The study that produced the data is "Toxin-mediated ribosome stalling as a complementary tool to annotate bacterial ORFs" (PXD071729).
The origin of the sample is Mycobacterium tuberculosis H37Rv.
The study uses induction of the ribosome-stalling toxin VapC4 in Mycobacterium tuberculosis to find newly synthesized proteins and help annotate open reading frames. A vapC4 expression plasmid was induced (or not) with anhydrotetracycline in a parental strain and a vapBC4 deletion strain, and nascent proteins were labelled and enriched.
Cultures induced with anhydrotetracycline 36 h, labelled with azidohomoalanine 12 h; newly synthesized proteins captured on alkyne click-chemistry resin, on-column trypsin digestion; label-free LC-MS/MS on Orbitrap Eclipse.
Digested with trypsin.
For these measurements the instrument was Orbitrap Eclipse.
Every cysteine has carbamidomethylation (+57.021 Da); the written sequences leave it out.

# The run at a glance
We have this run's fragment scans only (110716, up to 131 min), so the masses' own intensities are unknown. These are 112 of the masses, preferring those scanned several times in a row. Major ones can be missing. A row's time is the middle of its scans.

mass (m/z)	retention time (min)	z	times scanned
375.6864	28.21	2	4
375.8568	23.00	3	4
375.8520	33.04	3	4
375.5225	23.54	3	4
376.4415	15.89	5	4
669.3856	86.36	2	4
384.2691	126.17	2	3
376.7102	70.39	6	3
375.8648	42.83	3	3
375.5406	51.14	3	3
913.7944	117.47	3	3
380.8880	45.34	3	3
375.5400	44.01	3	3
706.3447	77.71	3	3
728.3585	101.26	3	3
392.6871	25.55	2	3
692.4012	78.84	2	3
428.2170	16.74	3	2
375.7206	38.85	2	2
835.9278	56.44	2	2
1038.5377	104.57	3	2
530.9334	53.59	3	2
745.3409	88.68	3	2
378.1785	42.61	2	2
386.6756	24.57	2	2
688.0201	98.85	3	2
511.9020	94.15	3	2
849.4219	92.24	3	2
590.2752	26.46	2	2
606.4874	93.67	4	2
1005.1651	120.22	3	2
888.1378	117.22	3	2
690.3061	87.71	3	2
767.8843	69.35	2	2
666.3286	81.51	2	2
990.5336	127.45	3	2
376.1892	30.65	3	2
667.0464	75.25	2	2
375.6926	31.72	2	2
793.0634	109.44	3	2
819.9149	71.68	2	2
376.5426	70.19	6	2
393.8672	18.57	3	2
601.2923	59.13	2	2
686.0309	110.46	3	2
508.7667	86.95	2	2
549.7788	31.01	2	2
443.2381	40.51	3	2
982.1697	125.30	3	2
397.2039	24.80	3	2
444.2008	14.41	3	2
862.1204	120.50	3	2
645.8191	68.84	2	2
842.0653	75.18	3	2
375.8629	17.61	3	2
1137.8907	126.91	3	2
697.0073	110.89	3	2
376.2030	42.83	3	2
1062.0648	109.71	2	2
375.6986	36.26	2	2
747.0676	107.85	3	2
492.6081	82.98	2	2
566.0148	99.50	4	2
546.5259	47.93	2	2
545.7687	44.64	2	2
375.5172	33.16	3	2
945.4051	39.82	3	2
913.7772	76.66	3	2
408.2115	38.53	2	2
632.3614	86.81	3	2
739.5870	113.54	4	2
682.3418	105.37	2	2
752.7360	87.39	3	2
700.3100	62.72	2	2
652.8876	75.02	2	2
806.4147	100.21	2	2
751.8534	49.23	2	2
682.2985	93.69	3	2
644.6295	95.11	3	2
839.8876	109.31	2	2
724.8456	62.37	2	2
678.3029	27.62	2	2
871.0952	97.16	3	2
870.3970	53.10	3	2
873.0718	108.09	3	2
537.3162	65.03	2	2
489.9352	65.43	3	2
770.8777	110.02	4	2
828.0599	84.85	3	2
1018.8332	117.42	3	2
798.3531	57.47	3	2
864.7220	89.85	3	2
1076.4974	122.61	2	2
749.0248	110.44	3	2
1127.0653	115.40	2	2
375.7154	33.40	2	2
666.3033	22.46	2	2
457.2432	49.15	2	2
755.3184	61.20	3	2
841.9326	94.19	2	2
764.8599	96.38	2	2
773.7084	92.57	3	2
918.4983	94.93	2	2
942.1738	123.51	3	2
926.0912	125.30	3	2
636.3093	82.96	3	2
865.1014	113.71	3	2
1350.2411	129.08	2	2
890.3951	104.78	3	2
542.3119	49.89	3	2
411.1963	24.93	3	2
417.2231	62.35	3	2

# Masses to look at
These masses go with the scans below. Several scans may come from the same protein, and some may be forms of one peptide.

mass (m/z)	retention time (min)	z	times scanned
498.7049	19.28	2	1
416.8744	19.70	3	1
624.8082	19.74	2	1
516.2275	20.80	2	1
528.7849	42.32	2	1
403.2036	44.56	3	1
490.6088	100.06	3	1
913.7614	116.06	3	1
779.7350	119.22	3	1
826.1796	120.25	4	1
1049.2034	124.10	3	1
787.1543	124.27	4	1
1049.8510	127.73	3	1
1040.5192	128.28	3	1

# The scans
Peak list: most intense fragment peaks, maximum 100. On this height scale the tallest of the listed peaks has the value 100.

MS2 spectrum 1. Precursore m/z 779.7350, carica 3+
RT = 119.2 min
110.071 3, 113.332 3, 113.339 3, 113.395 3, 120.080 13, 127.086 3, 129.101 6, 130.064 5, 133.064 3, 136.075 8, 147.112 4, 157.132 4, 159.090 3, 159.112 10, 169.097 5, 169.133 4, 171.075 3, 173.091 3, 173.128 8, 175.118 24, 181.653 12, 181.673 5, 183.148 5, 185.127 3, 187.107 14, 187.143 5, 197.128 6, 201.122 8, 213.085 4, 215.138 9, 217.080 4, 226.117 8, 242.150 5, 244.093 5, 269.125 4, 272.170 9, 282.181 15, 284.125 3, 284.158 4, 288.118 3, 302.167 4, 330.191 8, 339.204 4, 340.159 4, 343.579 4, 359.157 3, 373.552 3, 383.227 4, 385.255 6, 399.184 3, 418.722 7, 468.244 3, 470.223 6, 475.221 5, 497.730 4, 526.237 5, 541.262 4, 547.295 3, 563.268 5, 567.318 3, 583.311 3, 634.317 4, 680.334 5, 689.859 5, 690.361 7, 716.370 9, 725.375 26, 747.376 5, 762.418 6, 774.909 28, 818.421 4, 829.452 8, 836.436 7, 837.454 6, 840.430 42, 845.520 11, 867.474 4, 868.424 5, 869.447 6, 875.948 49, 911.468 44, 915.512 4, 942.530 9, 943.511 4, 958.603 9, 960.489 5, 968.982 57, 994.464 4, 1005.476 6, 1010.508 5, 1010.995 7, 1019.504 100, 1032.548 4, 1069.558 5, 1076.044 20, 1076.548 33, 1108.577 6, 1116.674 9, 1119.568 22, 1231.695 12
Candidate peptides:
1. VSITDAAMVAAATLADRYINDR (99%)
Source protein: ATP-dependent Clp protease ATP-binding subunit ClpC1 (clpC1, P9WPC9)
Labelled peaks:
136.075: immonium Y
157.132: int LA-CO
159.112: a2+
169.097: b2-H2O+
173.091: int AT
173.128: int SI-CO
175.118: y1+
185.127: int LA
187.107: b2+
187.143: int IT-CO
197.128: int IT-H2O
201.122: int SI
215.138: int IT
217.080: int TD
242.150: int VAA
282.181: b3-H2O+
288.118: int TDA
359.157: int TDAA
383.227: b4-H2O+
418.722: y6++
547.295: int RYIN
680.334: y5+
689.859: y12++
690.361: y12++ isotope
716.370: y13-H2O++
725.375: y13++
774.909: y14++
818.421: y6-H2O+
836.436: y6+
840.430: y15++
875.948: y16++
911.468: y17++
968.982: y18++
1005.476: y8-NH3+
1010.508: y19-H2O++
1010.995: y19-NH3++
1019.504: y19++
1076.044: y20++
1076.548: y20++ isotope
1119.568: y21++

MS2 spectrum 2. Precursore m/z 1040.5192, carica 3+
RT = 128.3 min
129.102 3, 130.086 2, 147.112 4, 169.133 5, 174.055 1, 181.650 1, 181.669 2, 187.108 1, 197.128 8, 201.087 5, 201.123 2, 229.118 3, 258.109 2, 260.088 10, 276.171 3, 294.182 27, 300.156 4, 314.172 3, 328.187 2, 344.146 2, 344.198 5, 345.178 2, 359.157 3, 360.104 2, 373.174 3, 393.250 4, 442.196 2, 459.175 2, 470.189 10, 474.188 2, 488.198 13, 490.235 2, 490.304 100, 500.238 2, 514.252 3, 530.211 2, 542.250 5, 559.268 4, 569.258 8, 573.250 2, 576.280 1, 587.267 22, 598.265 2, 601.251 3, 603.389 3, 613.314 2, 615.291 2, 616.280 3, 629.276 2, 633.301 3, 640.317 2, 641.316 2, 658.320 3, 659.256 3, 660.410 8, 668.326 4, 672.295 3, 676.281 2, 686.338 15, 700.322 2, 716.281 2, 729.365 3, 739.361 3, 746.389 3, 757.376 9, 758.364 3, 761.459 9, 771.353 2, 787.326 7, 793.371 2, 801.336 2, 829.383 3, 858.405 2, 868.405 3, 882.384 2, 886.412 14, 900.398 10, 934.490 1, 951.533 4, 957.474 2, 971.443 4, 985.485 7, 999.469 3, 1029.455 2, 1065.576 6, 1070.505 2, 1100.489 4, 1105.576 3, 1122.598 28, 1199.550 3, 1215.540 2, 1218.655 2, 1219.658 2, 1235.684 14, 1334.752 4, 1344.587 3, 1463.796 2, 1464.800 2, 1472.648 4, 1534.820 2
Candidate peptides:
1. SGDLDVVAEVDDEQIAEVLGNW(+3.99)TGIPVFK (90%)
Source protein: ATP-dependent Clp protease ATP-binding subunit ClpC1 (clpC1, P9WPC9)
Labelled peaks:
129.102: y1-H2O+
130.086: y1-NH3+
147.112: y1+
197.128: y3++
201.087: int AE
201.123: int DL-CO
229.118: int DL
258.109: int EQ
260.088: b3+
276.171: y2-H2O+
294.182: y2+
300.156: int VAE
314.172: int DVV
328.187: int LDV
344.146: int DLD
344.198: int PVF
345.178: a4+
360.104: int DDE
373.174: b4+
393.250: y3+
459.175: int EVDD
470.189: b5-H2O+
488.198: b5+
490.304: y4+
569.258: b6-H2O+
587.267: b6+
603.389: y5+
660.410: y6+
668.326: b7-H2O+
686.338: b7+
739.361: b8-H2O+
757.376: b8+
761.459: y7+
868.405: b9-H2O+
886.412: b9+
951.533: y8+
985.485: b10+
1065.576: y9+
1105.576: y10-NH3+
1122.598: y10+
1215.540: b12+
1218.655: y11-NH3+
1219.658: y11-NH3+ isotope
1235.684: y11+
1334.752: y12+
1344.587: b13+
1463.796: y13+
1464.800: y13+ isotope
1472.648: b14+
1534.820: y14+

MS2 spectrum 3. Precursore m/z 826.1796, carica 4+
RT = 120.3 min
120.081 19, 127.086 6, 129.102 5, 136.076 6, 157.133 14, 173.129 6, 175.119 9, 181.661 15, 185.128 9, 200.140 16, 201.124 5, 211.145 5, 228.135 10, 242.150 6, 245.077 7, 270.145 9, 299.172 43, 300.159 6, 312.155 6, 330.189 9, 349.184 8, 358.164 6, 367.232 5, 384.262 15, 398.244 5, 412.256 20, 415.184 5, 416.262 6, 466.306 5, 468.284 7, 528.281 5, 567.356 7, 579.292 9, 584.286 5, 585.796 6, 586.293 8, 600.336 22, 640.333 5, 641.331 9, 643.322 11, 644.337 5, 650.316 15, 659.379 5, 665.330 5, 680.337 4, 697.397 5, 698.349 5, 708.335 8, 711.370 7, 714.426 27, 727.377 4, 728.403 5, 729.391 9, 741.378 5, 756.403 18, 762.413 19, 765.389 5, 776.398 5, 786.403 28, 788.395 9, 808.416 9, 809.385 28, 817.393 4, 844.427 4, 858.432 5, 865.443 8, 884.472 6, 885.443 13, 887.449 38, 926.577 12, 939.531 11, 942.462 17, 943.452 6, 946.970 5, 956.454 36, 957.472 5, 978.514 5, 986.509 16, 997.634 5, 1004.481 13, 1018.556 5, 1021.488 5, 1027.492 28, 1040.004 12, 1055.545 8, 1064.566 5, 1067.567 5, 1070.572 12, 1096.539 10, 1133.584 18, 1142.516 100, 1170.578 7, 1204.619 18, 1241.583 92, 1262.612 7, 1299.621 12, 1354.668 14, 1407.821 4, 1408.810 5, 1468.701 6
Candidate peptides:
1. RAASEAGIEGLDELFVGPTAIAFVTGEPVDAAK (99%)
Source protein: Large ribosomal subunit protein uL10 (rplJ, P9WHE7)
Labelled peaks:
120.081: immonium F
129.102: y1-H2O+
200.140: y2-H2O+
201.124: y2-NH3+
242.150: int AGI
270.145: int PTA
312.155: int PVD
358.164: int LDE
415.184: int EGLD
528.281: b11++
585.796: b12++
586.293: b6+
600.336: y6+
643.322: b7+
650.316: b13++
698.349: b14-NH3++
711.370: y7-H2O+
728.403: a8+
729.391: y7+
756.403: b8+
786.403: y8+
858.432: b17++
885.443: b9+
887.449: y9+
942.462: b10+
957.472: b19++
986.509: y10+
1055.545: b11+
1133.584: y11+
1170.578: b12+
1204.619: y12+
1299.621: b13+
Probably co-isolated: ALNIVDAFTEMVSSR (2+, m/z 826.92): y1+ 175.119, b2+ 185.128, b3+ 299.172, y3+ 349.184, b4+ 412.256, y5+ 579.292, y6+ 708.335, y7+ 809.385, y8+ 956.454, y9+ 1027.492, y10+ 1142.516, y11+ 1241.583, y12+ 1354.668

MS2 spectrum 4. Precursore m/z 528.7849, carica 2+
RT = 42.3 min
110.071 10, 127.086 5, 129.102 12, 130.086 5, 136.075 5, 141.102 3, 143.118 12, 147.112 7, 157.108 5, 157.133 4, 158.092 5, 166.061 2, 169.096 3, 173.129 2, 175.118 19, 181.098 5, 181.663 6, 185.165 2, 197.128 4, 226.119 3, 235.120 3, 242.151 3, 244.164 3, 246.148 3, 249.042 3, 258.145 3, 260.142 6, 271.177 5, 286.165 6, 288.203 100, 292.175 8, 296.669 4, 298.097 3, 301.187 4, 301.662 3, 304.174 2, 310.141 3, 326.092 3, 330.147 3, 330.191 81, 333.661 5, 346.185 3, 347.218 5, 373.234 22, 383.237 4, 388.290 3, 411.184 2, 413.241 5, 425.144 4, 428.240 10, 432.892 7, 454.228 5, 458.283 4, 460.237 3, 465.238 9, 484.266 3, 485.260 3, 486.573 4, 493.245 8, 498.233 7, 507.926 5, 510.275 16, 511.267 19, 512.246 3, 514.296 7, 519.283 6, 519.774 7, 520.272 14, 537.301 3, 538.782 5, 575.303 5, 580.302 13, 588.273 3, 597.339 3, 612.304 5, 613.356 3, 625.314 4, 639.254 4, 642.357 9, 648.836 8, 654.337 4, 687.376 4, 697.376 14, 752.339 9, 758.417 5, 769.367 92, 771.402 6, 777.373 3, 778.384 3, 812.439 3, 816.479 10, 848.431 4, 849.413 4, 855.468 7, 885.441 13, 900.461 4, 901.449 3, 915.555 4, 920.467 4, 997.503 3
Candidate peptides:
1. RMTAPPDLR (98%)
Source protein: ATP-dependent Clp protease ATP-binding subunit ClpC1 (clpC1, P9WPC9)
Labelled peaks:
157.108: y1-H2O+
158.092: y1-NH3+
175.118: y1+
271.177: y2-NH3+
288.203: y2+
310.141: int PPD
460.237: b4+
519.774: precursor-H2O++
520.272: precursor-NH3++
580.302: y5-NH3+
597.339: y5+
654.337: b6+
752.339: b7-NH3+
769.367: b7+
900.461: y8+
Probably co-isolated: AAVEGEILKK (2+, m/z 529.32): y1+ 147.112, b3+ 242.151, y3+ 388.290, y7+ 816.479, y8+ 915.555

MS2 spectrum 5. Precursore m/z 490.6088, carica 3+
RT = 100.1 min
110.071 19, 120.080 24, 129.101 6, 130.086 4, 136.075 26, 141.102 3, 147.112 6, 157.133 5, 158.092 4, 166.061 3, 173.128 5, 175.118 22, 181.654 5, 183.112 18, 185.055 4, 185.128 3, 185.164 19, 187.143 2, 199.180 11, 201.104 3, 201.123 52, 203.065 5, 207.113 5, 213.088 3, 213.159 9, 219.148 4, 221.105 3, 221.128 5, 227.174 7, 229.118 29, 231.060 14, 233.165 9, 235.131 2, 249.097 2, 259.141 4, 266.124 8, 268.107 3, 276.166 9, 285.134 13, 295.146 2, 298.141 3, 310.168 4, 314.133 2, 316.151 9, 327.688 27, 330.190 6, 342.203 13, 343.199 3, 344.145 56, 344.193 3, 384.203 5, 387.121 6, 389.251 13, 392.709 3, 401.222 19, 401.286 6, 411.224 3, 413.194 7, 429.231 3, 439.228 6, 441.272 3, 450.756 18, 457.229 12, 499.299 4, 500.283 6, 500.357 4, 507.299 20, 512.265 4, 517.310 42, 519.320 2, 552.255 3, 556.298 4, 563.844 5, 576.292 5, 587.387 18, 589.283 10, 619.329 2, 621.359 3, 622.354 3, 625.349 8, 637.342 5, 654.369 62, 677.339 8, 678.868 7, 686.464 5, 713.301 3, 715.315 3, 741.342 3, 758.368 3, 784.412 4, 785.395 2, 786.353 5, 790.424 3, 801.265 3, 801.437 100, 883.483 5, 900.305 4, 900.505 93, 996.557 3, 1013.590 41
Candidate peptides:
1. IDDIIVFHQLTR (99%)
Source protein: ATP-dependent Clp protease ATP-binding subunit ClpC1 (clpC1, P9WPC9)
Labelled peaks:
110.071: immonium H
120.080: immonium F
158.092: y1-NH3+
175.118: y1+
185.164: int IV-CO
199.180: int II-CO
201.123: a2+
203.065: int DD-CO
213.159: int IV
227.174: int II
229.118: b2+
231.060: int DD
259.141: y2-NH3+
266.124: int HQ
276.166: y2+
285.134: int FH
316.151: a3+
327.688: y5++
342.203: int DII
343.199: int QLT
344.145: b3+
384.203: int VFH
389.251: y3+
392.709: y6-NH3++
401.222: y6++
413.194: int FHQ
441.272: int DIIV
450.756: y7++
457.229: b4+
499.299: y4-H2O+
500.283: y4-NH3+
507.299: y8++
512.265: int VFHQ
517.310: y4+
563.844: y9++
621.359: y10++
637.342: y5-NH3+
654.369: y5+
678.868: y11++
784.412: y6-NH3+
801.437: y6+
883.483: y7-NH3+
900.505: y7+
996.557: y8-NH3+
1013.590: y8+

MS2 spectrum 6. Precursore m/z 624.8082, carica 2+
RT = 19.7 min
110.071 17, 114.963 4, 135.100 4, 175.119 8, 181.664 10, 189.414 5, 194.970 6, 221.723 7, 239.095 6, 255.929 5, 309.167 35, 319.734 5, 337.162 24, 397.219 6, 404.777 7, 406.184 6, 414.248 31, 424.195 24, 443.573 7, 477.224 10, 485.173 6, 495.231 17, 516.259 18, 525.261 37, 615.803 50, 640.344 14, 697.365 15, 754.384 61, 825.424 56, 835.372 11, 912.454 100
Candidate peptides:
1. AGAHSAGGPEPAAR (99%)
Source protein: ATP-dependent Clp protease ATP-binding subunit ClpC1 (clpC1, P9WPC9)
Labelled peaks:
110.071: immonium H
175.119: y1+
309.167: a4+
337.162: b4+
397.219: y4-NH3+
406.184: b5-H2O+
414.248: y4+
424.195: b5+
477.224: b6-H2O+
495.231: b6+
516.259: y11-H2O++
525.261: y11++
615.803: precursor-H2O++
640.344: y6+
697.365: y7+
754.384: y8+
825.424: y9+
835.372: b10+
912.454: y10+

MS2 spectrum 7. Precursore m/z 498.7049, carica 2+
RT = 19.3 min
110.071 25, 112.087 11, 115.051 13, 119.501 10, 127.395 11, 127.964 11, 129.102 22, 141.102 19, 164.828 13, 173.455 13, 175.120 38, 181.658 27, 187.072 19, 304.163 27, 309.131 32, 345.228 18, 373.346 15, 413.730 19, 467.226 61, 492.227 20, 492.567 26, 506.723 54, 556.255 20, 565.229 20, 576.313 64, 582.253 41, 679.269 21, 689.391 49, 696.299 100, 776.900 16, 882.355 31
Candidate peptides:
1. GGGENDYER (99%)
Source protein: ATP-dependent Clp protease ATP-binding subunit ClpC1 (clpC1, P9WPC9)
Labelled peaks:
112.087: immonium R-NH3
115.051: b2+
175.120: y1+
187.072: int GE
304.163: y2+
467.226: y3+
565.229: y4-NH3+
582.253: y4+
679.269: y5-NH3+
696.299: y5+
882.355: y7+

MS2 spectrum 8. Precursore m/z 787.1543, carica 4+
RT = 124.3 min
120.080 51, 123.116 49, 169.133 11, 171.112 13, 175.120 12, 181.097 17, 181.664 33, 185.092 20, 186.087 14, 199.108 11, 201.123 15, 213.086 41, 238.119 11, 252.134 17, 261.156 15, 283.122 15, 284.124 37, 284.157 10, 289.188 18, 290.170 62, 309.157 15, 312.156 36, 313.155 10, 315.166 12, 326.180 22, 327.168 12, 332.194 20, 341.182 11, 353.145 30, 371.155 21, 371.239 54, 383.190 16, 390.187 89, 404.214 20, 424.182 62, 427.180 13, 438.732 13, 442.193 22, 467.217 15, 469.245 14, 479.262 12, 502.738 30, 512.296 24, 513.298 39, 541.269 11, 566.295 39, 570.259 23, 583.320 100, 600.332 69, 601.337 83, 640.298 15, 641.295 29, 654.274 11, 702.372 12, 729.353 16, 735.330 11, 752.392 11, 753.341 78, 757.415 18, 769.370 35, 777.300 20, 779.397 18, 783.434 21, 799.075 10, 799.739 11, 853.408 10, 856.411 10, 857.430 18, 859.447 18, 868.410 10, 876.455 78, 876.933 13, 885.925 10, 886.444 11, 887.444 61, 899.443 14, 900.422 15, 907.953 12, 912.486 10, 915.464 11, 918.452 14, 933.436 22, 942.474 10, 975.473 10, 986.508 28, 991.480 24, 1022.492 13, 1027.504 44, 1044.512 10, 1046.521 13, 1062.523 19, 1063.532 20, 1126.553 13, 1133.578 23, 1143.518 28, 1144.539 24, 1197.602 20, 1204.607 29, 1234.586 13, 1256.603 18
Relative to scan 3, this peptide measures about 156.10 Da lighter. Recurring here: that scan's y6+, y9+, y10+, y11+ and y12+. Shifted by that mass: that scan's b9+ to 729.353 (b8+ here), b11+ to 899.443 (b10+ here), b13+ to 1143.518 (b12+ here).
Candidate peptides:
1. AASEAGIEGLDELFVGPTAIAFVTGEPVDAAK (90%)
Source protein: Large ribosomal subunit protein uL10 (rplJ, P9WHE7)
Labelled peaks:
120.080: immonium F
201.123: y2-NH3+
284.124: int GEP
289.188: y3+
312.156: int PVD
327.168: int GPTA
332.194: int IAF
383.190: int GEPV
404.214: y4+
583.320: y6-NH3+
600.332: y6+
601.337: int PTAIAF
729.353: b8+
769.370: y8-NH3+
887.444: y9+
899.443: b10+
986.508: y10+
1133.578: y11+
1143.518: b12+
1204.607: y12+
1256.603: b13+
Probably co-isolated: WVASVEELMNAVDESIPDPVR (3+, m/z 786.06): y1+ 175.120, y3+ 371.239, y7+ 783.434, y9+ 1027.504, y11+ 1197.602

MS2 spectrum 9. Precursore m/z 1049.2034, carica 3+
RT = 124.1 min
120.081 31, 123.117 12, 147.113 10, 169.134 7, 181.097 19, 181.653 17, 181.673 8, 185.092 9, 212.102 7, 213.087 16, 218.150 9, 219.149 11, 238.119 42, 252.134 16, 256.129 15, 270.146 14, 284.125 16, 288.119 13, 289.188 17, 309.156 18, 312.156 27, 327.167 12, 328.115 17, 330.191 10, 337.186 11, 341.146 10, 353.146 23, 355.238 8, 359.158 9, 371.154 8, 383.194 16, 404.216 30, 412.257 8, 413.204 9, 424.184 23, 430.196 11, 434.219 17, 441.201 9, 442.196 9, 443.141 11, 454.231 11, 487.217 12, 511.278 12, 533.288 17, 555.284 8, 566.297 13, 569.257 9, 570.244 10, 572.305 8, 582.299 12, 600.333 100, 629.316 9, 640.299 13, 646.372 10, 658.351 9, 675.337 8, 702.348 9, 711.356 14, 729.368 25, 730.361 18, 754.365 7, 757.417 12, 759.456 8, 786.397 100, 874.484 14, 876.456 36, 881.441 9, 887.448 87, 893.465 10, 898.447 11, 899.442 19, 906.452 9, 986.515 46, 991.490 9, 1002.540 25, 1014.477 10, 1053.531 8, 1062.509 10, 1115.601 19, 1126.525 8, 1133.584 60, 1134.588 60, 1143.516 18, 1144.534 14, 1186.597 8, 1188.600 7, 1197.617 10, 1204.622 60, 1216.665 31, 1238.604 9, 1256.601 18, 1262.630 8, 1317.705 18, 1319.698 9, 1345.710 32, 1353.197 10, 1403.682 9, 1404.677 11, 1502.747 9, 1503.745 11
Same neutral mass as scan 8, at another charge and at about the same time. Recurring here: that scan's b13+, y3+, y4+, y6+, y9+, y10+, y11+ and y12+.
Candidate peptides:
1. AASEAGIEGLDELFVGPTAIAFVTGEPVDAAK (99%)
Source protein: Large ribosomal subunit protein uL10 (rplJ, P9WHE7)
Labelled peaks:
120.081: immonium F
147.113: y1+
212.102: b3-H2O+
218.150: y2+
238.119: int GPT-H2O
252.134: int PTA-H2O
256.129: int GPT
270.146: int PTA
284.125: int GEP
288.119: int ASE
289.188: y3+
312.156: int PVD
327.167: int GPTA
341.146: b4-H2O+
359.158: b4+
383.194: int GEPV
404.216: y4+
430.196: b5+
441.201: int EPVD
454.231: int PVDAA
487.217: b6+
582.299: b7-H2O+
600.333: y6+
711.356: y7-H2O+
729.368: y7+
786.397: y8+
881.441: b10-H2O+
887.448: y9+
899.442: b10+
986.515: y10+
1014.477: b11+
1133.584: y11+
1134.588: y11+ isotope
1143.516: b12+
1186.597: y12-H2O+
1204.622: y12+
1238.604: b13-H2O+
1256.601: b13+
1317.705: y13+
1403.682: b14+
1404.677: b14+ isotope
1502.747: b15+
1503.745: b15+ isotope

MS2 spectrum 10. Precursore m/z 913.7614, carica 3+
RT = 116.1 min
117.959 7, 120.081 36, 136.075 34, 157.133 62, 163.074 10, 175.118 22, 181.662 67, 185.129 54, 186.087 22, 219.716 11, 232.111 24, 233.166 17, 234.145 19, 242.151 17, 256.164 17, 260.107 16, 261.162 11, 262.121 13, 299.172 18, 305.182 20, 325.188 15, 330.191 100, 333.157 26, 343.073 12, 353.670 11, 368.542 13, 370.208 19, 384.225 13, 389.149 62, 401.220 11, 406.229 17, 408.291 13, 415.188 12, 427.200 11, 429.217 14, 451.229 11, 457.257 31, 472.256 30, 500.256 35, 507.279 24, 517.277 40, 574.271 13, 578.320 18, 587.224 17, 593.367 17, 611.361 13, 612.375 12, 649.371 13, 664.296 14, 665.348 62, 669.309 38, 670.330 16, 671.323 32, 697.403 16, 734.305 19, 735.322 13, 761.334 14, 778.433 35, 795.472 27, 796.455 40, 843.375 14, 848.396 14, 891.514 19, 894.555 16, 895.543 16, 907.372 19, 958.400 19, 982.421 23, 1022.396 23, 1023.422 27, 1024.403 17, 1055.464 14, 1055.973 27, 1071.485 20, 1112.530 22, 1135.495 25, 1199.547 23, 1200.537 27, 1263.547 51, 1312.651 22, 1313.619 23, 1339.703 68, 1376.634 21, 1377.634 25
Candidate peptides:
1. ALANFLFGDDDALIQIDM(+15.99)GEFHDR (99%)
Source protein: ATP-dependent Clp protease ATP-binding subunit ClpC1 (clpC1, P9WPC9)
Labelled peaks:
120.081: immonium F
157.133: a2+
175.118: y1+
185.129: b2+
256.164: b3+
299.172: int LAN
333.157: int ANF
370.208: b4+
427.200: y3+
500.256: b5-NH3+
517.277: b5+
574.271: y4+
843.375: y7-CH4SO+
907.372: y7+
958.400: y8-CH4SO+
1022.396: y8+
1055.464: y18++
1055.973: y18++ isotope
1071.485: y9-CH4SO+
1135.495: y9+
1199.547: y10-CH4SO+
1263.547: y10+
1376.634: y11+
1377.634: y11+ isotope
Probably co-isolated: LALQAAGAVVAYLDDDNM(+15.99)LLSATTASK (3+, m/z 913.47): y2+ 234.145, y3+ 305.182, y4+ 406.229, y5+ 507.279, y7+ 665.348, y8+ 778.433, b9+ 795.472, y9+ 891.514

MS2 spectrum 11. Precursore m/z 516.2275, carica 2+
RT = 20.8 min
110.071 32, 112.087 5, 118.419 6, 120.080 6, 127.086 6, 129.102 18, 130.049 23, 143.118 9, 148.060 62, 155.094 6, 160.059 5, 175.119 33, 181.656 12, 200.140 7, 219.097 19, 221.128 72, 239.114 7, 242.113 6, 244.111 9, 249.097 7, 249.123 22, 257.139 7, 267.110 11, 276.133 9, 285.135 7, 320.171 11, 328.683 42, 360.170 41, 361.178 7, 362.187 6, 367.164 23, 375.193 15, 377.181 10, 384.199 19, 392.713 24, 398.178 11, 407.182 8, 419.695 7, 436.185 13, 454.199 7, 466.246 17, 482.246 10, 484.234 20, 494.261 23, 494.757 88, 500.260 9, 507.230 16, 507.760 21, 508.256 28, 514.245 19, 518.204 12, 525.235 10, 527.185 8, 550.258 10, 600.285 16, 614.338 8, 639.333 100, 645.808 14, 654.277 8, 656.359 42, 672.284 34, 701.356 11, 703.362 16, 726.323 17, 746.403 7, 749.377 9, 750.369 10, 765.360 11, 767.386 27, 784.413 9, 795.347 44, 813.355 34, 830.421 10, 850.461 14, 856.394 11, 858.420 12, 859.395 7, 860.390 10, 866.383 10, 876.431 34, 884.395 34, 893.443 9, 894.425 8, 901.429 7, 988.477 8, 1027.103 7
Candidate peptides:
1. KACPGPDSAE (99%)
Source protein: Large ribosomal subunit protein uL10 (rplJ, P9WHE7)
Labelled peaks:
130.049: y1-H2O+
148.060: y1+
200.140: b2+
219.097: y2+
360.170: b3+
398.178: b8-H2O++
407.182: b8++
514.245: b5+
518.204: y5+
654.277: y7-H2O+
672.284: y7+
726.323: b7+
795.347: b8-H2O+
813.355: b8+
856.394: a9+
866.383: b9-H2O+
884.395: b9+

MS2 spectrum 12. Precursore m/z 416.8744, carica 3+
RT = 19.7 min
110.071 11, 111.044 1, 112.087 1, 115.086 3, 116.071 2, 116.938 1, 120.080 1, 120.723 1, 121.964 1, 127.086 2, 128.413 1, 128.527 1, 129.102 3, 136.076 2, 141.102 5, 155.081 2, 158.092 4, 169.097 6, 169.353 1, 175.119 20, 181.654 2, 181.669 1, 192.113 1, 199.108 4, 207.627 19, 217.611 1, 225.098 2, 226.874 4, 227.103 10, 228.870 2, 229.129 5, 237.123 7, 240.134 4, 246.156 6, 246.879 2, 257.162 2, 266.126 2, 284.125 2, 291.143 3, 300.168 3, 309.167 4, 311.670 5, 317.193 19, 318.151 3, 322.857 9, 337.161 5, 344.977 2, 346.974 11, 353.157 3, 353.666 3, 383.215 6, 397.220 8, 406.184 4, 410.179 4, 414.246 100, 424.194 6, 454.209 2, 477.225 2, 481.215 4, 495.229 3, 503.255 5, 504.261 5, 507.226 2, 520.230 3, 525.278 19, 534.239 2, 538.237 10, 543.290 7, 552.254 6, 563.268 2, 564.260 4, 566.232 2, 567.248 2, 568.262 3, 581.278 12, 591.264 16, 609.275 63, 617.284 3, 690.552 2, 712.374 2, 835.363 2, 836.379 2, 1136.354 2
Same neutral mass as scan 6, in a different charge state and at about the same time. Shared peaks include scan 6's b4+, b5+, b6+, b10+, y1+ and y4+.
Candidate peptides:
1. AGAHSAGGPEPAAR (99%)
Source protein: ATP-dependent Clp protease ATP-binding subunit ClpC1 (clpC1, P9WPC9)
Labelled peaks:
110.071: immonium H
112.087: immonium R-NH3
127.086: int GP-CO
141.102: int PA-CO
155.081: int GP
158.092: y1-NH3+
169.097: int PA
175.119: y1+
199.108: int PE-CO
207.627: y4++
225.098: int HS
227.103: int PE
229.129: y2-NH3+
240.134: int PAA
246.156: y2+
266.126: int GAH
284.125: int GPE
300.168: y3-NH3+
309.167: a4+
311.670: y6-H2O++
317.193: y3+
337.161: b4+
353.157: int GAHS
353.666: b9++
397.220: y4-NH3+
406.184: b5-H2O+
414.246: y4+
424.194: b5+
477.225: b6-H2O+
495.229: b6+
525.278: y5-H2O+
534.239: b7-H2O+
543.290: y5+
552.254: b7+
581.278: a8+
591.264: b8-H2O+
609.275: b8+
835.363: b10+

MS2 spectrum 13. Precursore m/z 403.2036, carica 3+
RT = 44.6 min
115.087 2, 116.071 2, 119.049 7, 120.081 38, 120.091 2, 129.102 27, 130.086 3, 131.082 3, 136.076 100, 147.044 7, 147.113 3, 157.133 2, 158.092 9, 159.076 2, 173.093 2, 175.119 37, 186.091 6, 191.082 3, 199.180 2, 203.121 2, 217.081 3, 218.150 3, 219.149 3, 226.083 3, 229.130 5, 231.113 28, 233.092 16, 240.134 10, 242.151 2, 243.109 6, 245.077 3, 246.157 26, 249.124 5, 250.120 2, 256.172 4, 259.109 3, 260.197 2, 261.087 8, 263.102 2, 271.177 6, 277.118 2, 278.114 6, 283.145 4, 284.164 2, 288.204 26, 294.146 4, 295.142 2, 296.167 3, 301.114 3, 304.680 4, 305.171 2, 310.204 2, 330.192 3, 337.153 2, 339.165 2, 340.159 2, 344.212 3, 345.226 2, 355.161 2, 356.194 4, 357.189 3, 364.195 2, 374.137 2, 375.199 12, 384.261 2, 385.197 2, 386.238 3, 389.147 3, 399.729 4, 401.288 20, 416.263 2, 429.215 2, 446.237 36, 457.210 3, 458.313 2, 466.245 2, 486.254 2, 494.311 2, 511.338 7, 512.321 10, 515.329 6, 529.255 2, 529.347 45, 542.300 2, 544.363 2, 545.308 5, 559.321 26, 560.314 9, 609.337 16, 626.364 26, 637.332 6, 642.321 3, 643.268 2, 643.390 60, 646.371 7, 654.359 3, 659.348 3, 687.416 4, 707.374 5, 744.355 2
Candidate peptides:
1. EFDEKIAEAR (99%)
Source protein: ATP-dependent Clp protease ATP-binding subunit ClpC1 (clpC1, P9WPC9)
Labelled peaks:
120.081: immonium F
158.092: y1-NH3+
175.119: y1+
229.130: y2-NH3+
246.157: y2+
249.124: a2+
259.109: b2-H2O+
277.118: b2+
344.212: y6++
357.189: y3-H2O+
374.137: b3-H2O+
375.199: y3+
399.729: y7-H2O++
429.215: y4-NH3+
446.237: y4+
466.245: y8++
486.254: int DEKI
542.300: y5-NH3+
559.321: y5+
687.416: y6+
744.355: b6-H2O+

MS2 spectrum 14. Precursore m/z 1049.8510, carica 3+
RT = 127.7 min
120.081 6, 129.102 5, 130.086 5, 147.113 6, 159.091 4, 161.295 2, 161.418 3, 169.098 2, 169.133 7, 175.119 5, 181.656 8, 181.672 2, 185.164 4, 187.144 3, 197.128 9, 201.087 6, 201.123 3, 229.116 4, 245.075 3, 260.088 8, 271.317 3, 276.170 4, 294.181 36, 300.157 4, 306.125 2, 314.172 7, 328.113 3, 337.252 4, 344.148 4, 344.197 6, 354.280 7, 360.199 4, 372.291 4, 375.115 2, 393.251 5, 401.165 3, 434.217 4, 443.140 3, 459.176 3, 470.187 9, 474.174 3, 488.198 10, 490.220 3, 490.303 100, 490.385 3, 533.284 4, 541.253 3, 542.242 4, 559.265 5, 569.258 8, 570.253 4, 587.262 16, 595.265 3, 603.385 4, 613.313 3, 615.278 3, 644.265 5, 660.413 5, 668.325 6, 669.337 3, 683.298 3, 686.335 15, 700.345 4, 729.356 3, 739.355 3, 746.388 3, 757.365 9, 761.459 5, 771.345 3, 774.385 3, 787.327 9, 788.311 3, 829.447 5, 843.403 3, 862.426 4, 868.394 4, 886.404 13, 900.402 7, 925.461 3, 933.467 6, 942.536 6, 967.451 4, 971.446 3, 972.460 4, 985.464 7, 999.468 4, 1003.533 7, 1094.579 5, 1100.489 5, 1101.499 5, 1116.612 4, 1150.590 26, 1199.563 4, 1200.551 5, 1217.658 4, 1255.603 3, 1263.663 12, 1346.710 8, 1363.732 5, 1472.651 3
Compared with scan 2, this peptide measures about 28.00 Da heavier. Recurring here: scan 2's y1+, y2+, y3+, y3++, y4+, y5+, y6+ and y7+. Shifted by that mass: that scan's y10+ to 1150.590, y11+ to 1263.663.
Candidate peptides:
1. SGDLDVVAEVDDEQIAEVLGNW(+31.99)TGIPVFK (85%)
Source protein: ATP-dependent Clp protease ATP-binding subunit ClpC1 (clpC1, P9WPC9)
Labelled peaks:
120.081: immonium F
129.102: y1-H2O+
130.086: y1-NH3+
147.113: y1+
159.091: immonium W
197.128: y3++
201.087: int AE
201.123: int DL-CO
229.116: int DL
245.075: int DE
260.088: b3+
276.170: y2-H2O+
294.181: y2+
300.157: int VAE
314.172: int DVV
344.197: int PVF
393.251: y3+
401.165: int GDLD
459.176: int EVDD
470.187: b5-H2O+
488.198: b5+
490.303: y4+
569.258: b6-H2O+
587.262: b6+
603.385: y5+
660.413: y6+
668.325: b7-H2O+
686.335: b7+
739.355: b8-H2O+
746.388: y13++
757.365: b8+
761.459: y7+
829.447: y15-H2O++
868.394: b9-H2O+
886.404: b9+
985.464: b10+
1100.489: b11+
1101.499: b11+ isotope
1150.590: y10+
1263.663: y11+
1472.651: b14+

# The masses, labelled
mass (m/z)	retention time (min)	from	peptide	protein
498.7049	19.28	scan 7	GGGENDYER	clpC1
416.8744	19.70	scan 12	AGAHSAGGPEPAAR	clpC1
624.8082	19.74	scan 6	AGAHSAGGPEPAAR	clpC1
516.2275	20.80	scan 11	KACPGPDSAE	rplJ
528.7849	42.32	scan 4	RMTAPPDLR	clpC1
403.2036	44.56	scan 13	EFDEKIAEAR	clpC1
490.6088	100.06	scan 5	IDDIIVFHQLTR	clpC1
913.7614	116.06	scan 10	ALANFLFGDDDALIQIDM(+15.99)GEFHDR	clpC1
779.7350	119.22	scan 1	VSITDAAMVAAATLADRYINDR	clpC1
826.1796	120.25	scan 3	RAASEAGIEGLDELFVGPTAIAFVTGEPVDAAK	rplJ
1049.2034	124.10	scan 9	AASEAGIEGLDELFVGPTAIAFVTGEPVDAAK	rplJ
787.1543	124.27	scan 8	AASEAGIEGLDELFVGPTAIAFVTGEPVDAAK	rplJ
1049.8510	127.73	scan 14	SGDLDVVAEVDDEQIAEVLGNW(+31.99)TGIPVFK	clpC1
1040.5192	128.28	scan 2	SGDLDVVAEVDDEQIAEVLGNW(+3.99)TGIPVFK	clpC1

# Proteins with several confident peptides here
- Scans 1, 2, 4, 5, 6, 7, 10, 12, 13 and 14: 8 peptides of ATP-dependent Clp protease ATP-binding subunit ClpC1 (clpC1, P9WPC9). These scans cover residues 372-393, 414-432, 470-498, 565-588, 684-692, 713-724 and 835-848 of its 848 residues.
- Scans 3, 8, 9 and 11: 3 peptides of Large ribosomal subunit protein uL10 (rplJ, P9WHE7). These scans cover residues 59-91 and 169-178 of its 178 residues.